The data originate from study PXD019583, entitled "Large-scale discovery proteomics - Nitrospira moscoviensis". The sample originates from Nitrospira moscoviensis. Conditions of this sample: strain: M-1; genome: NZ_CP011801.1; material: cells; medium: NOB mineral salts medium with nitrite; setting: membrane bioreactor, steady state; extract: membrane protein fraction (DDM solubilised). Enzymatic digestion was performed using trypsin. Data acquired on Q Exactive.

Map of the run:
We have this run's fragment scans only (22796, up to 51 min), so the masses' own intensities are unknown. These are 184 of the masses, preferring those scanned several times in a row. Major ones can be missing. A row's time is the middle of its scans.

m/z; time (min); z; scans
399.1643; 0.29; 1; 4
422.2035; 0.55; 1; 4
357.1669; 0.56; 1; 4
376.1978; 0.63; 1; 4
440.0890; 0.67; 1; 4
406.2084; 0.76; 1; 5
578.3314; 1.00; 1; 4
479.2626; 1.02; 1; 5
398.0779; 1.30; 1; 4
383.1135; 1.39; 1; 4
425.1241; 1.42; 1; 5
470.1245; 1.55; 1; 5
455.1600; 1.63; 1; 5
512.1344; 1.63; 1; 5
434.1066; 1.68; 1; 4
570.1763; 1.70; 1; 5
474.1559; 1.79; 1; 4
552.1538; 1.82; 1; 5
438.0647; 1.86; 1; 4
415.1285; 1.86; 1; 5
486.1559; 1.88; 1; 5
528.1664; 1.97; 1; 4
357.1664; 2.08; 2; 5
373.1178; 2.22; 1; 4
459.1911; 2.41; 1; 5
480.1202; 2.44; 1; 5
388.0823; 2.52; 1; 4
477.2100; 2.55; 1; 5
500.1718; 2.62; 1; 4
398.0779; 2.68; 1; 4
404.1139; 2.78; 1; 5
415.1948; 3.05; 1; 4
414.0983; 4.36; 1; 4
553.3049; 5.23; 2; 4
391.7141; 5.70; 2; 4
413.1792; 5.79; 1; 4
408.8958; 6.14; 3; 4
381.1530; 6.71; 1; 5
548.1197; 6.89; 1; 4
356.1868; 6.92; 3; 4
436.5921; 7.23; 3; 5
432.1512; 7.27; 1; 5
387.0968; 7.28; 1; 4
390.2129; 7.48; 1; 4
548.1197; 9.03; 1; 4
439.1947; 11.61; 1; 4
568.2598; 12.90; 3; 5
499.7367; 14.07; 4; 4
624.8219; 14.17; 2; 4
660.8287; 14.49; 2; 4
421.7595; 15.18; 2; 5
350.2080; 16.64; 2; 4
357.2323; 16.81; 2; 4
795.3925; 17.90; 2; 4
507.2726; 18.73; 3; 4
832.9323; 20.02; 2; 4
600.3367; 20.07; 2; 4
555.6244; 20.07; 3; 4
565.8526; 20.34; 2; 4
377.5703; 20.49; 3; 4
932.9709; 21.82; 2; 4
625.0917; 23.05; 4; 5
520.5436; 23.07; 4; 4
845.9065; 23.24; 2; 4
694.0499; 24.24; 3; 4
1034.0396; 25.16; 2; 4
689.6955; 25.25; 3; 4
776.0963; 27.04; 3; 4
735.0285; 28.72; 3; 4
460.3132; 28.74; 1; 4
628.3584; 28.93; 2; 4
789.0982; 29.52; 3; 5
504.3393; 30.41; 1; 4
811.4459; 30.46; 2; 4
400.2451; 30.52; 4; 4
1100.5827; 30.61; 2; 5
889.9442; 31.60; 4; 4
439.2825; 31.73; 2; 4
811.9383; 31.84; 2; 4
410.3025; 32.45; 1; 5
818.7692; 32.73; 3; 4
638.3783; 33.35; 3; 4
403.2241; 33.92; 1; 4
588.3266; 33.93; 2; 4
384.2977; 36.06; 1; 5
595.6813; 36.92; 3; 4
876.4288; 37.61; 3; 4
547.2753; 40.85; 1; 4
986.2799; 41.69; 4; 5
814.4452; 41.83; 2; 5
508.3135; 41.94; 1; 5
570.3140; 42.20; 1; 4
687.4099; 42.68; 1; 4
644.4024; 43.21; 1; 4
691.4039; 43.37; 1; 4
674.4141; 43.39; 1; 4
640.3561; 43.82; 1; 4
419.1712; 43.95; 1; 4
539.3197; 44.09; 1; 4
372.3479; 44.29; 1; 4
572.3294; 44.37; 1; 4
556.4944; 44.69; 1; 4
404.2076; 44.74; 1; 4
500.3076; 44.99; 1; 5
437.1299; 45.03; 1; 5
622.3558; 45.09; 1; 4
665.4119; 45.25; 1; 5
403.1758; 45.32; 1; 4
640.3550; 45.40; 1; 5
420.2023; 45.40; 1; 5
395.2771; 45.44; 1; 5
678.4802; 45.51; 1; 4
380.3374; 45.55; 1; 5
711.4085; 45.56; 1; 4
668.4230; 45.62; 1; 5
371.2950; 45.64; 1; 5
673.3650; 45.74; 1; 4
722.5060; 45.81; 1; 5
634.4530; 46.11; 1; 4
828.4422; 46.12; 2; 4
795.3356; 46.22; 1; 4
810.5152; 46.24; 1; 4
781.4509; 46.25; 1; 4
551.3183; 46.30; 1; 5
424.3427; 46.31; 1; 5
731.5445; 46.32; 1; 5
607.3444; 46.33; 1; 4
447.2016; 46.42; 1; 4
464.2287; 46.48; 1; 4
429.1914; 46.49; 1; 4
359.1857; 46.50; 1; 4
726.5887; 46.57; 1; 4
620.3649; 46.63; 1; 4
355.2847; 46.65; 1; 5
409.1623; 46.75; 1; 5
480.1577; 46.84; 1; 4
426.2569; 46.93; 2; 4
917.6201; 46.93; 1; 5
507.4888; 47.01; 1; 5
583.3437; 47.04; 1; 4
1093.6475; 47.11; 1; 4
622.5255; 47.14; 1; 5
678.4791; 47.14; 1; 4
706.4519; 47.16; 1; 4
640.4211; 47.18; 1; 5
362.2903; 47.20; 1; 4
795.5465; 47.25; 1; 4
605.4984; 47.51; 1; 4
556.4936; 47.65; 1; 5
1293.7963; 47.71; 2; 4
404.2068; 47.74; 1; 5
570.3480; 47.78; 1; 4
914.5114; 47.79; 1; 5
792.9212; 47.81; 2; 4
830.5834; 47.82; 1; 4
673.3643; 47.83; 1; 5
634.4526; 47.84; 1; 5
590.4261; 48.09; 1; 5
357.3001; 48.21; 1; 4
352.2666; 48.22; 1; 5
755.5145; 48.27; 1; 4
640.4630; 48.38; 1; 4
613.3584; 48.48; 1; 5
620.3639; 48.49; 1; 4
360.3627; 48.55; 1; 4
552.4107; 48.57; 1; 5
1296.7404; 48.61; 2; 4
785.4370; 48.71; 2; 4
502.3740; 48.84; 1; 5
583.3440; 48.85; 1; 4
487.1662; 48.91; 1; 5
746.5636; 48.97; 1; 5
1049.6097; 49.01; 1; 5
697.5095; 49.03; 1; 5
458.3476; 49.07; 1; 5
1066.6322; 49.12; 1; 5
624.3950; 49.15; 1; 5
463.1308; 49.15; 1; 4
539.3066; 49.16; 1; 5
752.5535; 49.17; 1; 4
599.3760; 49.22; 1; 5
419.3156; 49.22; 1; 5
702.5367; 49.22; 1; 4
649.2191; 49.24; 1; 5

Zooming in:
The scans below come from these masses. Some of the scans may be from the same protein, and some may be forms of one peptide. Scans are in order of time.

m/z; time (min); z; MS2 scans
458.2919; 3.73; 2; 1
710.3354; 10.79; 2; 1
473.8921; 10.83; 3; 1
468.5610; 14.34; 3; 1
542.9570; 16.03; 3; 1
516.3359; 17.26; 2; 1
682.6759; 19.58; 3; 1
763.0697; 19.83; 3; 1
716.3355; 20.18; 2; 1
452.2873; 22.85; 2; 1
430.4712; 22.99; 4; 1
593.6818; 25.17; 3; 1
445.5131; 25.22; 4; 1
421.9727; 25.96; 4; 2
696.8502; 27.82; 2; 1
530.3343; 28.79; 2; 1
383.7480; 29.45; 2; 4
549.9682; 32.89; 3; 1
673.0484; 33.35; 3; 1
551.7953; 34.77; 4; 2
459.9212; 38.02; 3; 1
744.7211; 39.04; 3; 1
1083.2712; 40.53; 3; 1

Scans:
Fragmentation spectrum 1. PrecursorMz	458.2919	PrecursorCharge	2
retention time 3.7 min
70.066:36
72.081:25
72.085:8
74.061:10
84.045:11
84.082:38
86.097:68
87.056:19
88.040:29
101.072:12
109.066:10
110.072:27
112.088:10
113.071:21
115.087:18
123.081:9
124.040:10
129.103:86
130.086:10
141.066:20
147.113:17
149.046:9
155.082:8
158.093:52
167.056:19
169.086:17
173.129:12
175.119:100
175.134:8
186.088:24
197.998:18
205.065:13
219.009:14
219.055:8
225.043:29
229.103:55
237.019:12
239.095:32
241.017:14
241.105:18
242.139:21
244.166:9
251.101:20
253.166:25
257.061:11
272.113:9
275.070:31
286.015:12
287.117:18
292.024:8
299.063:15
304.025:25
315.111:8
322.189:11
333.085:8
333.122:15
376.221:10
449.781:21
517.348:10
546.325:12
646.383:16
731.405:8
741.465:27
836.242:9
Top hit: unknown

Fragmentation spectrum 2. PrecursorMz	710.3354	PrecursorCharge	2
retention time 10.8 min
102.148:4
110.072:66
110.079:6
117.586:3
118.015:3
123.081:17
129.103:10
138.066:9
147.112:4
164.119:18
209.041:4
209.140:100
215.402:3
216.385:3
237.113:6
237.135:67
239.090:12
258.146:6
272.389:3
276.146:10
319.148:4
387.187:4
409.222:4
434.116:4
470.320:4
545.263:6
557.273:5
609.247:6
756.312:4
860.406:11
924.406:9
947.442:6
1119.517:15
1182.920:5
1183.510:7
Top hit: HVTASPAFGM[Oxidation]EEK
Assignment confidence: 99%
Other candidates: nothing close
What each peak is:
mz,ion
209.140,a2
237.135,b2
110.072,immonium H
1119.517,y11-CH4SO
860.406,y8-CH4SO
924.406,y8
1183.510,y11
947.442,y9-CH4SO
258.146,y2-H2O
609.247,y5
387.187,y3-H2O
147.112,y1
756.312,y6
409.222,b4

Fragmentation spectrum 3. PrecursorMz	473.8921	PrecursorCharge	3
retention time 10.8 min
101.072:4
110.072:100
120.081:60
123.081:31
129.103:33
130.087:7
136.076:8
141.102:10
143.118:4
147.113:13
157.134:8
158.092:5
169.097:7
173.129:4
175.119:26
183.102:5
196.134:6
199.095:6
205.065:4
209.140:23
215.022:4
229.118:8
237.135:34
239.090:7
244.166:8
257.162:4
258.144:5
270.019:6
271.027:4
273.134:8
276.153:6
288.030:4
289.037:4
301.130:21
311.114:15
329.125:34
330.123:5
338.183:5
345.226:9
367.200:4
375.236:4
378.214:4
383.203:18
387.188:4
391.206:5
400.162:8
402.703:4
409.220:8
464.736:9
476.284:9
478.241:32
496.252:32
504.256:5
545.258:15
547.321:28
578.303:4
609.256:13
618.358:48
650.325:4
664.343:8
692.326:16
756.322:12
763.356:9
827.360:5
The same neutral mass as scan 2, in a different charge state and at about the same time. The peaks in common include scan 2's b2, b4, y1, y5 and y6.
Top hit: HVTASPAFGM[Oxidation]EEK
Assignment confidence: 99%
Other candidates: nothing close
What each peak is:
mz,ion
110.072,immonium H
120.081,immonium F
237.135,b2
129.103,y1-H2O
496.252,b5
478.241,b5-H2O
209.140,a2
692.326,y6-CH4SO
545.258,y5-CH4SO
147.113,y1
609.256,y5
756.322,y6
141.102,internal-PA-CO
409.220,b4
664.343,b7
130.087,y1-NH3
169.097,internal-PA
276.153,y2
258.144,y2-H2O
338.183,b3
827.360,y7
391.206,b4-H2O
387.188,y3-H2O
205.065,internal-GM[Oxidation]

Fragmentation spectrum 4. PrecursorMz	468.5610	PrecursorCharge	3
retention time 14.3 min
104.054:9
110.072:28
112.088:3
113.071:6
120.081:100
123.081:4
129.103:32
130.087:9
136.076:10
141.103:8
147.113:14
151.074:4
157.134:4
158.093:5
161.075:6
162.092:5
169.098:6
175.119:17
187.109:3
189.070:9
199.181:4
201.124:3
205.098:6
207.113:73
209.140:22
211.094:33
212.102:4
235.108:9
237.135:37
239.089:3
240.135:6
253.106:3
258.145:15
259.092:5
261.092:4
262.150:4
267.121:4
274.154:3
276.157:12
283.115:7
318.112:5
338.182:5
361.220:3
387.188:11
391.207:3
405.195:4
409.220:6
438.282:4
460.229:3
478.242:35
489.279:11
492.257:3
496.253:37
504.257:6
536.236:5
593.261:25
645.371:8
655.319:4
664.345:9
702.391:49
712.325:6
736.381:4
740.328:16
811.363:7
Compared with scan 3, the neutral mass is about 15.99 Da lighter. Shared peaks include that scan's b2, b3, b4, b5, b7, y1 and y2. Shifted by that mass: that scan's y5 to 593.261, y6 to 740.328, y7 to 811.363.
Top hit: HVTASPAFGMEEK
Assignment confidence: 99%
Other candidates: nothing close
What each peak is:
mz,ion
120.081,immonium F
237.135,b2
496.253,b5
478.242,b5-H2O
129.103,y1-H2O
110.072,immonium H
593.261,y5
209.140,a2
740.328,y6
258.145,y2-H2O
147.113,y1
276.157,y2
387.188,y3-H2O
130.087,y1-NH3
104.054,immonium M
189.070,internal-GM
664.345,b7
141.103,internal-PA-CO
811.363,y7
169.098,internal-PA
409.220,b4
205.098,internal-FG
161.075,internal-GM-CO
536.236,y4
338.182,b3
318.112,internal-GME
259.092,internal-EE
261.092,internal-ME
405.195,y3
391.207,b4-H2O
201.124,internal-VT

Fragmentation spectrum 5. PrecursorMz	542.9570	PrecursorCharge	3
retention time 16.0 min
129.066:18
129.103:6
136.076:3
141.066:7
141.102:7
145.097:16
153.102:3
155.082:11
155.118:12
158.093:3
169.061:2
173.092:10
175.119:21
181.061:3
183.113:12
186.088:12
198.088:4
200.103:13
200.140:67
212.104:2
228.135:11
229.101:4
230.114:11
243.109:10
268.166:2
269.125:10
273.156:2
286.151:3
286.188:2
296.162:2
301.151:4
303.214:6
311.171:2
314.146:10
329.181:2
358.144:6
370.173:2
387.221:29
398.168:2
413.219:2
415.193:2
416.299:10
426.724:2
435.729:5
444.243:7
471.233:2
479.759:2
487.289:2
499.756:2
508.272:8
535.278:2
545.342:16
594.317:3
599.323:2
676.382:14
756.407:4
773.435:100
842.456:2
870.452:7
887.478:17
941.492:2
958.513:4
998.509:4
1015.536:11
Top hit: NAAGVELPVEMDLIR
Assignment confidence: 90%
Other candidates: nothing close
What each peak is:
mz,ion
175.119,y1
186.088,b2
314.146,b4
286.151,a4
158.093,a2
413.219,b5
169.061,b2-NH3
599.323,y10-NH3^2

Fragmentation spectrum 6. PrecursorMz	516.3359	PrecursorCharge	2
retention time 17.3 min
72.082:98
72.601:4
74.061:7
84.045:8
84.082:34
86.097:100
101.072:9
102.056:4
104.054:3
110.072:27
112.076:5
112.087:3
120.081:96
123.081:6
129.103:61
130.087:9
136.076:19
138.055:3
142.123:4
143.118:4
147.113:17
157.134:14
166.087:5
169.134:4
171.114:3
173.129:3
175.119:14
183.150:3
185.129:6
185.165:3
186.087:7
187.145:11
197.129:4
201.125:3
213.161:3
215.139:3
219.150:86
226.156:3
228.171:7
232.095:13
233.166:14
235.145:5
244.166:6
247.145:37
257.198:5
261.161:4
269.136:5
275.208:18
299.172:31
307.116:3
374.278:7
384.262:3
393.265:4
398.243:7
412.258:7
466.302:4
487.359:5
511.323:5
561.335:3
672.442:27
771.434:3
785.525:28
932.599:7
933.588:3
Top hit: VFLGQLVKK
Assignment confidence: 99%
Other candidates: nothing close
What each peak is:
mz,ion
86.097,immonium L/I
72.082,immonium V
120.081,immonium F
219.150,a2
129.103,y1-H2O
247.145,b2
84.082,immonium K-NH3
299.172,internal-LGQ
785.525,y7
672.442,y6
275.208,y2
147.113,y1
233.166,internal-FL-CO
130.087,y1-NH3
101.072,immonium Q
84.045,immonium Q-NH3
228.171,internal-VK
932.599,y8
398.243,internal-GQLV
186.087,internal-GQ
412.258,internal-LGQL
374.278,y3
257.198,y2-H2O
487.359,y4
261.161,internal-FL
143.118,internal-LG-CO
393.265,y7^2
185.165,internal-LV-CO
213.161,internal-LV
171.114,internal-LG

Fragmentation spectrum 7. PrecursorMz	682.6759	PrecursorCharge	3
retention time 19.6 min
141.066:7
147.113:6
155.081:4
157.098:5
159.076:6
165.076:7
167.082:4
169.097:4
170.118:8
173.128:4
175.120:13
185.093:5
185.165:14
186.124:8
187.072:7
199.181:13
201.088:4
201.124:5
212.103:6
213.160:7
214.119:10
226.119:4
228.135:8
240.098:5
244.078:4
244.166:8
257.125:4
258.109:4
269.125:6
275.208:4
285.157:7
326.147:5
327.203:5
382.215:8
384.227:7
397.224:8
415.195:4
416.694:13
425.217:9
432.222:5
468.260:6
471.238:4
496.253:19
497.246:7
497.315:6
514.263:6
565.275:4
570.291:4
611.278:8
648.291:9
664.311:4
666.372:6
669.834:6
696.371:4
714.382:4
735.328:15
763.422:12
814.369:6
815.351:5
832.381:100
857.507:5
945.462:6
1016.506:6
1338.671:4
Top hit: GTQQVTVSSAAALPSSEQER
Assignment confidence: 99%
Other candidates: nothing close
What each peak is:
mz,ion
832.381,y7
496.253,b5-H2O
735.328,y6
175.120,y1
416.694,y7^2
214.119,internal-AAA
648.291,y5
228.135,internal-QV
141.066,b2-H2O
514.263,b5
1016.506,y9
945.462,y8
814.369,y7-H2O
269.125,b3-H2O
159.076,b2
157.098,internal-PS-CO
327.203,internal-AAAL
240.098,internal-EQ-H2O
432.222,y3
185.093,internal-PS
815.351,y7-NH3
201.124,internal-VT
167.082,internal-PS-H2O
258.109,internal-EQ
714.382,b7
415.195,b4
696.371,b7-H2O
257.125,internal-QQ
173.128,internal-VT-CO

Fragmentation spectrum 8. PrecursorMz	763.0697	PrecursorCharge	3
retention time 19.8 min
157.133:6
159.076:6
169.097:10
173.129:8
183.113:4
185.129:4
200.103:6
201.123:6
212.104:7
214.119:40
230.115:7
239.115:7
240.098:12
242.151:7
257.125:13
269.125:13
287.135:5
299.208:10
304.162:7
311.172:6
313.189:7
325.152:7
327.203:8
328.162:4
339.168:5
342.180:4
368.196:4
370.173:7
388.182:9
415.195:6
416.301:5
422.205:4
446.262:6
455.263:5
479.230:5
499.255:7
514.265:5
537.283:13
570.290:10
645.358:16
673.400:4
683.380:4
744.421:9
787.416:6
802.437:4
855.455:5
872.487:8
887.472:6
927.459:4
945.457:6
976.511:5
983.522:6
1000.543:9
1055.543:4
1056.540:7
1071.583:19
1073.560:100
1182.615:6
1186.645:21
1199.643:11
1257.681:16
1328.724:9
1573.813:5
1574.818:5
Relative to scan 7, this peptide measures about 241.18 Da heavier. Shared peaks include that scan's b2, b4 and b5. Moved by the same mass, divided by the ion's charge: scan 7's y1 to 416.301 (y3 here), y3 to 673.400 (y5 here), y6 to 976.511 (y8 here), y7 to 1073.560 (y9 here), y7^2 to 537.283 (y9^2 here).
Top hit: GTQQVTVSSAAALPSSEQERIK
Assignment confidence: 99%
Other candidates: nothing close
What each peak is:
mz,ion
1073.560,y9
214.119,internal-AAA
1186.645,y10
1257.681,y11
537.283,y9^2
269.125,b3-H2O
257.125,internal-QQ
1328.724,y12
327.203,internal-AAAL
173.129,internal-VT-CO
1056.540,y9-NH3
212.104,internal-TQ-H2O
230.115,internal-TQ
787.416,y15^2
159.076,b2
415.195,b4
887.472,y17^2
157.133,internal-AL-CO
201.123,internal-VT
976.511,y8
514.265,b5
1574.818,y15 iso1
416.301,y3
287.135,b3
1573.813,y15
183.113,internal-VT-H2O
185.129,internal-AL
673.400,y5
1055.543,y9-H2O
802.437,y6

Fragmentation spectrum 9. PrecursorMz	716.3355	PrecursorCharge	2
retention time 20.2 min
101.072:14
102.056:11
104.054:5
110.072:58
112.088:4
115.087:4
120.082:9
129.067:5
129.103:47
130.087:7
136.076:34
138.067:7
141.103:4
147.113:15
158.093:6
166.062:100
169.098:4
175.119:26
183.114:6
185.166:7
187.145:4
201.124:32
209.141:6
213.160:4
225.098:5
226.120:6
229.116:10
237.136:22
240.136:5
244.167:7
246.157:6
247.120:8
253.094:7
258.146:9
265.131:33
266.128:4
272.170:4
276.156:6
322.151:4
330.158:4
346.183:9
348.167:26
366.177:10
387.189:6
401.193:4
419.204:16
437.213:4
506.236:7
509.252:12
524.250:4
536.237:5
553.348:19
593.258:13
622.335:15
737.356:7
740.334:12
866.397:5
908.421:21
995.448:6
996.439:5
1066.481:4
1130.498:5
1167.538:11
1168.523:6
Against scan 4, the neutral mass is about 28.00 Da heavier. The peaks in common include scan 4's y1, y2, y4, y5 and y6. Moved by the same mass: that scan's b2 to 265.131, b3 to 366.177, b4 to 437.213, b5 to 524.250.
Top hit: [Formyl]-HVTASPAFGMEEK
Assignment confidence: 90%
Other candidates: nothing close
What each peak is:
mz,ion
166.062,b1
110.072,immonium H
129.103,y1-H2O
265.131,b2
201.124,internal-VT
348.167,b3-H2O
237.136,a2
908.421,y8
419.204,b4-H2O
147.113,y1
593.258,y5
740.334,y6
102.056,immonium E
1167.538,y11
366.177,b3
258.146,y2-H2O
120.082,immonium F
247.120,b2-H2O
506.236,b5-H2O
130.087,y1-NH3
138.067,a1
995.448,y9
276.156,y2
183.114,internal-VT-H2O
387.189,y3-H2O
536.237,y4
104.054,immonium M
1066.481,y10
141.103,internal-PA-CO
169.098,internal-PA
437.213,b4
524.250,b5

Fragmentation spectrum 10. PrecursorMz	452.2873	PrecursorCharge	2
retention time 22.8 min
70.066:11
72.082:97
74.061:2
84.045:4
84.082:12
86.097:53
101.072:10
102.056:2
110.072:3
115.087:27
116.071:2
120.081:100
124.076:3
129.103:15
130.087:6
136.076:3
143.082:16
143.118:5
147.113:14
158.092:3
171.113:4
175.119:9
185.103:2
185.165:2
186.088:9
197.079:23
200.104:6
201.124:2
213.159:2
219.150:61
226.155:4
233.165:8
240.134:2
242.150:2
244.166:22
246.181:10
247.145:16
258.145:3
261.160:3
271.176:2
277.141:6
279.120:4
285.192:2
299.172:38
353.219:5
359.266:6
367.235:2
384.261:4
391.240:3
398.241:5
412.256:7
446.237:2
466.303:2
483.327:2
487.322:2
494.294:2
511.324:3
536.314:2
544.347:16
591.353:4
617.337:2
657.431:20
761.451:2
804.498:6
Compared with scan 6, the neutral mass is about 128.10 Da lighter. Recurring here: scan 6's b2 and y1. Shifted by that mass: scan 6's y3 to 246.181 (y2 here), y4 to 359.266 (y3 here), y6 to 544.347 (y5 here), y7 to 657.431 (y6 here), y8 to 804.498 (y7 here).
Top hit: VFLGQLVK
Assignment confidence: 99%
Other candidates: nothing close
What each peak is:
mz,ion
120.081,immonium F
72.082,immonium V
219.150,a2
86.097,immonium L/I
299.172,internal-LGQ
244.166,y4^2
657.431,y6
247.145,b2
544.347,y5
129.103,y1-H2O
147.113,y1
84.082,immonium K-NH3
246.181,y2
101.072,immonium Q
186.088,internal-GQ
233.165,internal-FL-CO
412.256,internal-LGQL
359.266,y3
130.087,y1-NH3
804.498,y7
143.118,internal-LG-CO
398.241,internal-GQLV
171.113,internal-LG
84.045,immonium Q-NH3
261.160,internal-FL
158.092,internal-GQ-CO
446.237,internal-FLGQ
213.159,internal-LV
185.165,internal-LV-CO
242.150,internal-QL
487.322,y4

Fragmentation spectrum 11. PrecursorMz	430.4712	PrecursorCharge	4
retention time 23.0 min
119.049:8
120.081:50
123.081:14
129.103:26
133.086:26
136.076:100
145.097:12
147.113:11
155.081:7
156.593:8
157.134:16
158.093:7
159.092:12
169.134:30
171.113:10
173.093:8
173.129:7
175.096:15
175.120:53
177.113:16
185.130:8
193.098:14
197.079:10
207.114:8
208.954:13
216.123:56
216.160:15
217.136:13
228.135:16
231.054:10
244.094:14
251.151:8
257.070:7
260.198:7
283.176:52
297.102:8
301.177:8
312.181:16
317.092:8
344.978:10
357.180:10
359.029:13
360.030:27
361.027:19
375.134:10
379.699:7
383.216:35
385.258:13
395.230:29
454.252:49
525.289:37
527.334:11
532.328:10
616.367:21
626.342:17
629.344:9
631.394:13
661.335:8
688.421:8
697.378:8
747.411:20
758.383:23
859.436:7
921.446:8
Top hit: TPDRLFEYATAAAHR
Assignment confidence: 99%
Other candidates: nothing close
What each peak is:
mz,ion
136.076,immonium Y
175.120,y1
120.081,immonium F
454.252,y4
525.289,y5
383.216,y3
758.383,internal-PDRLFE
626.342,y6
312.181,y2
357.180,b6-NH3^2
171.113,a2
629.344,internal-PDRLF
697.378,y7
156.593,y2^2
158.093,y1-NH3
859.436,b7

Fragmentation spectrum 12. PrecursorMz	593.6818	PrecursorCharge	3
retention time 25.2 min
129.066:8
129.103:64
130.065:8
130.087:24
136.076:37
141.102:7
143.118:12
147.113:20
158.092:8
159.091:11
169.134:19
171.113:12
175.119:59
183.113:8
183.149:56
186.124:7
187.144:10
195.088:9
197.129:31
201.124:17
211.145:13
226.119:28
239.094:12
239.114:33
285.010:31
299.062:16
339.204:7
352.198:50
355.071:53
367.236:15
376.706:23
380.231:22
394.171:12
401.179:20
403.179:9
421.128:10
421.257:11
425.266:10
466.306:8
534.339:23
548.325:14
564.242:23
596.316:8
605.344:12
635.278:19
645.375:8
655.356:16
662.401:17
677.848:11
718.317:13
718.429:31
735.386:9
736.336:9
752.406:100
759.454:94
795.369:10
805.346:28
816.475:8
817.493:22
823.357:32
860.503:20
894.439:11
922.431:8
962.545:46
Top hit: THLPVIGVPIPTEHLR
Assignment confidence: 99%
Other candidates: nothing close
What each peak is:
mz,ion
752.406,y6
175.119,y1
352.198,b3
962.545,y8
239.114,b2
718.429,b7
376.706,y6^2
817.493,b8
655.356,y5
367.236,internal-PVIG
548.325,b5
425.266,y3
735.386,y6-NH3
466.306,internal-PVIGV
158.092,y1-NH3
Likely co-fragmented peptide: REDYATSVTPQLFVR (3+, m/z 594.65): b3 401.179, y3 421.257, y4 534.339, b4 564.242, b5 635.278, y5 662.401, y6 759.454, b7 823.357, y7 860.503, b8 922.431

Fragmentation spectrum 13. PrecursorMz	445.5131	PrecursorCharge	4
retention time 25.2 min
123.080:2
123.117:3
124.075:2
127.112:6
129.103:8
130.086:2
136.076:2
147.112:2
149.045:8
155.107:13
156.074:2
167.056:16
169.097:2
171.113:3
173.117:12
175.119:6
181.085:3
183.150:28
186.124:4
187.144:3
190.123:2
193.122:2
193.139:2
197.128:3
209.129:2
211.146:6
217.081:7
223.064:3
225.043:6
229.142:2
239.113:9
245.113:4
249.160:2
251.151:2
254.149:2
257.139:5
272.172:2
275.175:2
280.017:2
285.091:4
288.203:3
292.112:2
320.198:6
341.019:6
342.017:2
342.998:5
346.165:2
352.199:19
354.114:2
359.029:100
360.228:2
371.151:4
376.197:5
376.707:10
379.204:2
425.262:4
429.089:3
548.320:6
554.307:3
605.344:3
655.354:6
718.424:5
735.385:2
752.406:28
The same neutral mass as scan 12, at another charge and at about the same time. Shared peaks include that scan's b3, b5, b7, y1, y3, y5, y6 and y6^2.
Top hit: THLPVIGVPIPTEHLR
Assignment confidence: 99%
Other candidates: nothing close
What each peak is:
mz,ion
752.406,y6
352.199,b3
376.707,y6^2
239.113,b2
175.119,y1
548.320,b5
655.354,y5
718.424,b7
425.262,y3
288.203,y2
554.307,y4
735.385,y6-NH3
254.149,internal-GVP

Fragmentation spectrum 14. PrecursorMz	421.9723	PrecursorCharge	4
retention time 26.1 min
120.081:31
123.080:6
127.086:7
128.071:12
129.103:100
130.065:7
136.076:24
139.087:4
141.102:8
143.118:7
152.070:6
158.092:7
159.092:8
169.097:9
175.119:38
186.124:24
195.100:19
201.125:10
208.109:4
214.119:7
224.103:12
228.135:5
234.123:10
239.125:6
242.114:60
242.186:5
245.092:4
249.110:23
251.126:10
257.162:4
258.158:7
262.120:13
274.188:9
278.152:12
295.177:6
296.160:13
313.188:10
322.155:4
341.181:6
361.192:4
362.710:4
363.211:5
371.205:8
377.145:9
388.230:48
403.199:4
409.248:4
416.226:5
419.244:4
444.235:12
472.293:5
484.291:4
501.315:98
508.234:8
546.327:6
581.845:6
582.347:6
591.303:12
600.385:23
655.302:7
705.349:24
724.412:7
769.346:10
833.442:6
Top hit: none found

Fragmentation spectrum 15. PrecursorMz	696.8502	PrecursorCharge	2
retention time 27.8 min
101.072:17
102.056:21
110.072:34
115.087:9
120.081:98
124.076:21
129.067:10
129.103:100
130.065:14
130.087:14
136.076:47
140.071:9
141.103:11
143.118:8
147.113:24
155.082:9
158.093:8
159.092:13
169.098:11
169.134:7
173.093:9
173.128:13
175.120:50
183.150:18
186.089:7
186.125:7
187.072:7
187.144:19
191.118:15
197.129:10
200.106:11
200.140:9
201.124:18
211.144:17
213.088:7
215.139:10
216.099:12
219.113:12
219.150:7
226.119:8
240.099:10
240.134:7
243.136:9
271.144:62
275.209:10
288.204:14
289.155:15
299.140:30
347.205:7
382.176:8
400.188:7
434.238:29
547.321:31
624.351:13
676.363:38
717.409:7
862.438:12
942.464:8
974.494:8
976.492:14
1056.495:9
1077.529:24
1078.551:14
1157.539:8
Top hit: no reliable match

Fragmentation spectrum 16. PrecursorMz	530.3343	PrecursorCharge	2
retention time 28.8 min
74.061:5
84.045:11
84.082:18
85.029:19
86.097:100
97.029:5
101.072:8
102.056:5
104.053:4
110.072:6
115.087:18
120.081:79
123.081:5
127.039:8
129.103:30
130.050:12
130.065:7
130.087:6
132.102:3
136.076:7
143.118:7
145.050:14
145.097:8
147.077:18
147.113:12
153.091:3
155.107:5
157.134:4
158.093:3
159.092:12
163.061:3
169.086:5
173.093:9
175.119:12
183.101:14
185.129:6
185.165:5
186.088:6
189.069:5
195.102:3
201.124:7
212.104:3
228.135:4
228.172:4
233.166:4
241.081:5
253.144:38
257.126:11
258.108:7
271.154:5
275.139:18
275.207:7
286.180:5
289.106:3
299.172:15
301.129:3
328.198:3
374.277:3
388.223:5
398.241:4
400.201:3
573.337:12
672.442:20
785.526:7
Against scan 6, the neutral mass is about 28.00 Da heavier. Recurring here: that scan's y1, y2, y3, y6 and y7. Shifted by that mass: that scan's b2 to 275.139.
Top hit: [Formyl]-VFLGQLVKK
Assignment confidence: 85%
Other candidates: nothing close
What each peak is:
mz,ion
86.097,immonium L/I
120.081,immonium F
129.103,y1-H2O
672.442,y6
84.082,immonium K-NH3
275.139,b2
299.172,internal-LGQ
147.113,y1
257.126,b2-H2O
84.045,immonium Q-NH3
101.072,immonium Q
275.207,y2
785.526,y7
130.087,y1-NH3
388.223,b3
398.241,internal-GQLV
374.277,y3

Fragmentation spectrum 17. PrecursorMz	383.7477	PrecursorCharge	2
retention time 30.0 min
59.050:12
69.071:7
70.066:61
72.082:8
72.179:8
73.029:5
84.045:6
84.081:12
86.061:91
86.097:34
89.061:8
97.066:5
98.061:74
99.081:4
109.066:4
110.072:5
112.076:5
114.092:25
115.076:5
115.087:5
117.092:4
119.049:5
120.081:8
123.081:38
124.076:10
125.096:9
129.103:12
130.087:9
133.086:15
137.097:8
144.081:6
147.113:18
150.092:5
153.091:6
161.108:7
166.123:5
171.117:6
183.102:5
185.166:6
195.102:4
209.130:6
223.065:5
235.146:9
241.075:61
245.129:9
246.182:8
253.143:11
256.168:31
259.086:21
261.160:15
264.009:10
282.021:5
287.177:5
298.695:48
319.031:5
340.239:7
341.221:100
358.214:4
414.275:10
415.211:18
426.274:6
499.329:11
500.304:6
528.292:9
Top hit: no reliable match

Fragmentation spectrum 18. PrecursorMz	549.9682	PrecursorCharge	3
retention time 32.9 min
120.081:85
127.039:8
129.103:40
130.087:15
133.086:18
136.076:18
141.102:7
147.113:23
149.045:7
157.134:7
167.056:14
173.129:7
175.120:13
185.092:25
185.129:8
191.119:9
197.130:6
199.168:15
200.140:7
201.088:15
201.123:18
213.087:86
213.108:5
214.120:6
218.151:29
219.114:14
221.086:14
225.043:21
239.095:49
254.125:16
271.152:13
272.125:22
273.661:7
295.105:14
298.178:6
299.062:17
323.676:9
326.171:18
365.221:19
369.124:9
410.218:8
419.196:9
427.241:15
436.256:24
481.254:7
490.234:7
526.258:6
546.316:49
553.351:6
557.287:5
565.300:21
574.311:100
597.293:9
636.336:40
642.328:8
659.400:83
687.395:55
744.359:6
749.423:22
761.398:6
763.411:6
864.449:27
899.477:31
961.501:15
Top hit: NRVGFLPDIAEAFAK
Assignment confidence: 99%
Other candidates: nothing close
What each peak is:
mz,ion
574.311,b5
213.087,internal-PD
120.081,immonium F
659.400,a6
687.395,b6
546.316,a5
129.103,y1-H2O
636.336,y6
899.477,b8
218.151,y2
864.449,y8
185.092,internal-PD-CO
436.256,y4
147.113,y1
272.125,internal-AEA
749.423,y7
565.300,y5
365.221,y3
201.123,y2-NH3
326.171,internal-LPD
254.125,b2-NH3
427.241,b4
201.088,internal-AE
130.087,y1-NH3
961.501,y9
219.114,internal-AF
271.152,b2
597.293,internal-PDIAEA
419.196,internal-AEAF
191.119,internal-AF-CO
410.218,b4-NH3
185.129,internal-IA
481.254,y9^2
157.134,internal-IA-CO
200.140,y2-H2O
557.287,b5-NH3

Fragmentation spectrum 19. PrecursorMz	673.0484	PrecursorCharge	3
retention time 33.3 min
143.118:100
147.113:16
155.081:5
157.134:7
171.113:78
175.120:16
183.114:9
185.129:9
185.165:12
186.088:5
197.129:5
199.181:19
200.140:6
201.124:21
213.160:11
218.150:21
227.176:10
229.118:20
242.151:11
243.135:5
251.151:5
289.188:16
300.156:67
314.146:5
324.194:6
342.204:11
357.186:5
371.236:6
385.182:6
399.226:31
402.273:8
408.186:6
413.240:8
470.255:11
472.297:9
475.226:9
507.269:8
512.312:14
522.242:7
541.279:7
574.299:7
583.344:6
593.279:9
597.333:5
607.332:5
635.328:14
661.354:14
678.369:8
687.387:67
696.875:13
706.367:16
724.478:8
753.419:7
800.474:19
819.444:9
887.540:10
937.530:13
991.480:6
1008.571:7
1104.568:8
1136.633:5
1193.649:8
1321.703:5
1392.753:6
Top hit: GIEVIIAGAGGAAHLPGMLAAK
Assignment confidence: 99%
Other candidates: nothing close
What each peak is:
mz,ion
143.118,a2
171.113,b2
687.387,y7
300.156,b3
399.226,b4
201.124,y2-NH3
218.150,y2
229.118,internal-EV
800.474,y8
199.181,internal-II-CO
147.113,y1
289.188,y3
512.312,b5
661.354,y15^2
696.875,y16^2
937.530,y9
185.165,internal-VI-CO
242.151,internal-IAG
342.204,internal-IEV
213.160,internal-VI
227.176,internal-II
185.129,internal-IA
402.273,y4
1193.649,y13
753.419,y17^2
1008.571,y10
541.279,internal-PGMLAA
157.134,internal-IA-CO
200.140,y2-H2O
324.194,internal-IEV-H2O
1392.753,y16
251.151,internal-HL
186.088,internal-GAG
243.135,internal-IE
597.333,y13^2
1321.703,y15
155.081,internal-PG
1136.633,y12

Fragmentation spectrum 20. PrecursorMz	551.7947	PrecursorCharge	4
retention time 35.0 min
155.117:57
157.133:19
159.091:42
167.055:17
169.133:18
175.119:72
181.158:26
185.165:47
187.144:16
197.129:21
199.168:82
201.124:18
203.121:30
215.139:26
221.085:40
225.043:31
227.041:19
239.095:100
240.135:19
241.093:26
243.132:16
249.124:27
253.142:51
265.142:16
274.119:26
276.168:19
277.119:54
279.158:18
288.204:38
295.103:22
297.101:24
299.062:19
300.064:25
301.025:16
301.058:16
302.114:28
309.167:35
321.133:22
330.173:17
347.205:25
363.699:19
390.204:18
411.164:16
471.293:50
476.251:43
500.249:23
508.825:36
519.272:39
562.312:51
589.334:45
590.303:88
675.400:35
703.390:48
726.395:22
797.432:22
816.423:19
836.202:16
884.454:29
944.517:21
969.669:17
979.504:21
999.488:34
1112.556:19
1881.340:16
Top hit: RYAQALFELLDSAHIEATR
Assignment confidence: 99%
Other candidates: nothing close
What each peak is:
mz,ion
590.303,b5
175.119,y1
562.312,a5
703.390,b6
589.334,y5
476.251,y4
519.272,b4
675.400,a6
999.488,y9
884.454,y8
347.205,y3
500.249,y9^2
726.395,y6
797.432,y7
979.504,b8
276.168,y2
363.699,y6^2
390.204,internal-LFE
330.173,y3-NH3
411.164,internal-DSAH

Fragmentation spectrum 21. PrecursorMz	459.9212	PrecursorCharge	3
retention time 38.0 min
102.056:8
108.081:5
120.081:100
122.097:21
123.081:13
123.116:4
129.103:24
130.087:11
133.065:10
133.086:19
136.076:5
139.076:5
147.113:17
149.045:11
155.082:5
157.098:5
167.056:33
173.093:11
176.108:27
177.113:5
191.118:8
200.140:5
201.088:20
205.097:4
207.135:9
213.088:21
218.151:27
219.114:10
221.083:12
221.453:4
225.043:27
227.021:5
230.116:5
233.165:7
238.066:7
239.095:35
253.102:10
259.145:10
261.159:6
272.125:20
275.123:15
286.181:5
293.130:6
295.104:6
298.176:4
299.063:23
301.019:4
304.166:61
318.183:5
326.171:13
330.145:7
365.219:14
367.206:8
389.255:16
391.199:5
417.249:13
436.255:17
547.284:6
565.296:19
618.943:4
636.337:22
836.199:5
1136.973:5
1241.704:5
Compared with scan 18, this peptide measures about 270.14 Da lighter. Shared peaks include that scan's y1, y2, y3, y4, y5 and y6. Moved by the same mass: scan 18's b4 to 157.098 (b2 here), b5 to 304.166 (b3 here), b6 to 417.249 (b4 here).
Top hit: VGFLPDIAEAFAK
Assignment confidence: 99%
Other candidates: nothing close
What each peak is:
mz,ion
120.081,immonium F
304.166,b3
218.151,y2
129.103,a2
636.337,y6
272.125,internal-AEA
565.296,y5
436.255,y4
147.113,y1
389.255,a4
365.219,y3
326.171,internal-LPD
417.249,b4
130.087,y1-NH3
102.056,immonium E
547.284,y5-H2O
318.183,internal-GFL
200.140,y2-H2O
157.098,b2

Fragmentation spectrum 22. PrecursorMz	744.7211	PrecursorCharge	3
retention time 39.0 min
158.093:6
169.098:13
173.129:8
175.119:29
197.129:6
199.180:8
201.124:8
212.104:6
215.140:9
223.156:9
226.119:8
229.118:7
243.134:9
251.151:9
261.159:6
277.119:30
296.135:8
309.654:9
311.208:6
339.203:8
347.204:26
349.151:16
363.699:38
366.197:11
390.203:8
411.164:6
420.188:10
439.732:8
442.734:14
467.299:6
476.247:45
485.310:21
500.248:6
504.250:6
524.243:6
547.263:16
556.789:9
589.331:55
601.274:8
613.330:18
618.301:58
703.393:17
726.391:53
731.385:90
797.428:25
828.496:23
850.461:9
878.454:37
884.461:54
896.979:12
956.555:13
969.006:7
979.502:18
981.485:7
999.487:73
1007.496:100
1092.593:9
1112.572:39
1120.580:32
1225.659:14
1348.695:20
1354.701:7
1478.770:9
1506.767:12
Relative to scan 20, this peptide measures about 27.99 Da heavier. Recurring here: that scan's y4, y5, y6, y6^2, y7, y8, y9 and y9^2. Shifted by that mass: that scan's b4 to 547.263, b5 to 618.301, b6 to 731.385, b8 to 1007.496.
Top hit: [Formyl]-RYAQALFELLDSAHIEATR
Assignment confidence: 70%
Other candidates: nothing close
What each peak is:
mz,ion
1007.496,b8
731.385,b6
999.487,y9
618.301,b5
589.331,y5
884.461,y8
726.391,y6
476.247,y4
1112.572,y10
363.699,y6^2
878.454,b7
1120.580,b9
277.119,internal-FE
175.119,y1
347.204,y3
797.428,y7
1348.695,b11
979.502,a8
613.330,y11^2
703.393,a6
547.263,b4
1225.659,y11
442.734,y8^2
1506.767,b13
366.197,b6^2
215.140,internal-EL-CO
1478.770,a13
223.156,internal-HI-CO
556.789,y10^2
850.461,a7
243.134,internal-EL
309.654,b5^2
251.151,internal-HI
1092.593,a9
201.124,internal-LD-CO
601.274,b5-NH3
390.203,internal-LFE
439.732,b7^2
296.135,internal-SAH
1354.701,y12
981.485,y9-H2O
229.118,internal-LD
500.248,y9^2
158.093,y1-NH3
504.250,b8^2
261.159,internal-LF
411.164,internal-DSAH

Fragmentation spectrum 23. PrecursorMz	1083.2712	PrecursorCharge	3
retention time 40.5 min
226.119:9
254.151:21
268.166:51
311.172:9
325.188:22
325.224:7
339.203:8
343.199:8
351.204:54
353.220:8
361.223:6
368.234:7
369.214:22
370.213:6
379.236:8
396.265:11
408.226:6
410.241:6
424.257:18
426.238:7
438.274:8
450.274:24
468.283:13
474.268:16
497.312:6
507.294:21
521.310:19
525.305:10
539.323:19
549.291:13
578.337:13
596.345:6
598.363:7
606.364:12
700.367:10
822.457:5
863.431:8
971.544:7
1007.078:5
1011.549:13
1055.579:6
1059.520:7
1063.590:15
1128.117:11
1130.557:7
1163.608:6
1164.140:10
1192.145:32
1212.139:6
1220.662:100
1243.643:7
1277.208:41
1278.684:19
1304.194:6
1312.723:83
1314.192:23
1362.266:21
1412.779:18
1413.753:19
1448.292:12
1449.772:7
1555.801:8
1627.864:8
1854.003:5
Top hit: GVPVATVAIGGAENAALLAAQILAGRYPEVAER
Assignment confidence: 90%
Other candidates: nothing close
What each peak is:
mz,ion
1220.662,y24^2
1312.723,y26^2
268.166,internal-PVA
1277.208,y25^2
1192.145,y23^2
369.214,internal-PVAT
254.151,b3
507.294,b6-H2O
1362.266,y27^2
539.323,internal-PVATVA
1412.779,y28^2
424.257,b5
474.268,y4
1063.590,y20^2
468.283,internal-PVATV
606.364,b7-H2O
1448.292,y29^2
1128.117,y21^2
396.265,a5
700.367,y6
525.305,b6
343.199,internal-ATVA
353.220,b4
863.431,y7
1243.643,y11-NH3
1059.520,y9-NH3
1130.557,y10-NH3
325.224,a4
1212.139,y24-NH3^2
1304.194,y26-NH3^2
497.312,a6
370.213,internal-NAAL
822.457,y15^2

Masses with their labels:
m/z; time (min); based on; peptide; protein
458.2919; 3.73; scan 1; unknown; -
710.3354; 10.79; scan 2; HVTASPAFGM[Oxidation]EEK; atpH
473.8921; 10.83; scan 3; HVTASPAFGM[Oxidation]EEK; atpH
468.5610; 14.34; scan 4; HVTASPAFGMEEK; atpH
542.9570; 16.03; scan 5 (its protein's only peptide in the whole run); NAAGVELPVEMDLIR; histidine kinase (A0A0K2GGD8) (rests on one peptide)
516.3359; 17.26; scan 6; VFLGQLVKK; atpH
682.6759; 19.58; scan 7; GTQQVTVSSAAALPSSEQER; atpH
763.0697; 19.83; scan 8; GTQQVTVSSAAALPSSEQERIK; atpH
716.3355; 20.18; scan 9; [Formyl]-HVTASPAFGMEEK; atpH
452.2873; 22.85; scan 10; VFLGQLVK; atpH
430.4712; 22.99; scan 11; TPDRLFEYATAAAHR; purE
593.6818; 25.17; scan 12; THLPVIGVPIPTEHLR; purE
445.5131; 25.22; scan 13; THLPVIGVPIPTEHLR; purE
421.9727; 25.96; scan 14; unknown; -
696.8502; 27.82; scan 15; unknown; -
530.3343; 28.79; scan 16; [Formyl]-VFLGQLVKK; atpH
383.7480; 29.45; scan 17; unknown; -
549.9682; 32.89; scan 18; NRVGFLPDIAEAFAK; atpH
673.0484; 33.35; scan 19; GIEVIIAGAGGAAHLPGMLAAK; purE
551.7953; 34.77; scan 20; RYAQALFELLDSAHIEATR; atpH
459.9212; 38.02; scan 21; VGFLPDIAEAFAK; atpH
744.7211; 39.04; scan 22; [Formyl]-RYAQALFELLDSAHIEATR (uncertain); atpH, if the peptide is right
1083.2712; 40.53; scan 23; GVPVATVAIGGAENAALLAAQILAGRYPEVAER; purE

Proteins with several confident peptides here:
- Scans 2, 3, 4, 6, 7, 8, 9, 10, 16, 18, 20 and 21: 8 peptides of ATP synthase subunit delta (atpH, A0A0K2G789). These scans cover residues 28-46, 64-76, 95-118 and 125-146 of its 198 residues. Scan 22 may belong here too.
- Scans 11, 12, 13, 19 and 23: 4 peptides of N5-carboxyaminoimidazole ribonucleotide mutase (purE, A0A0K2GI72). These scans cover residues 63-115 and 129-161 of its 196 residues.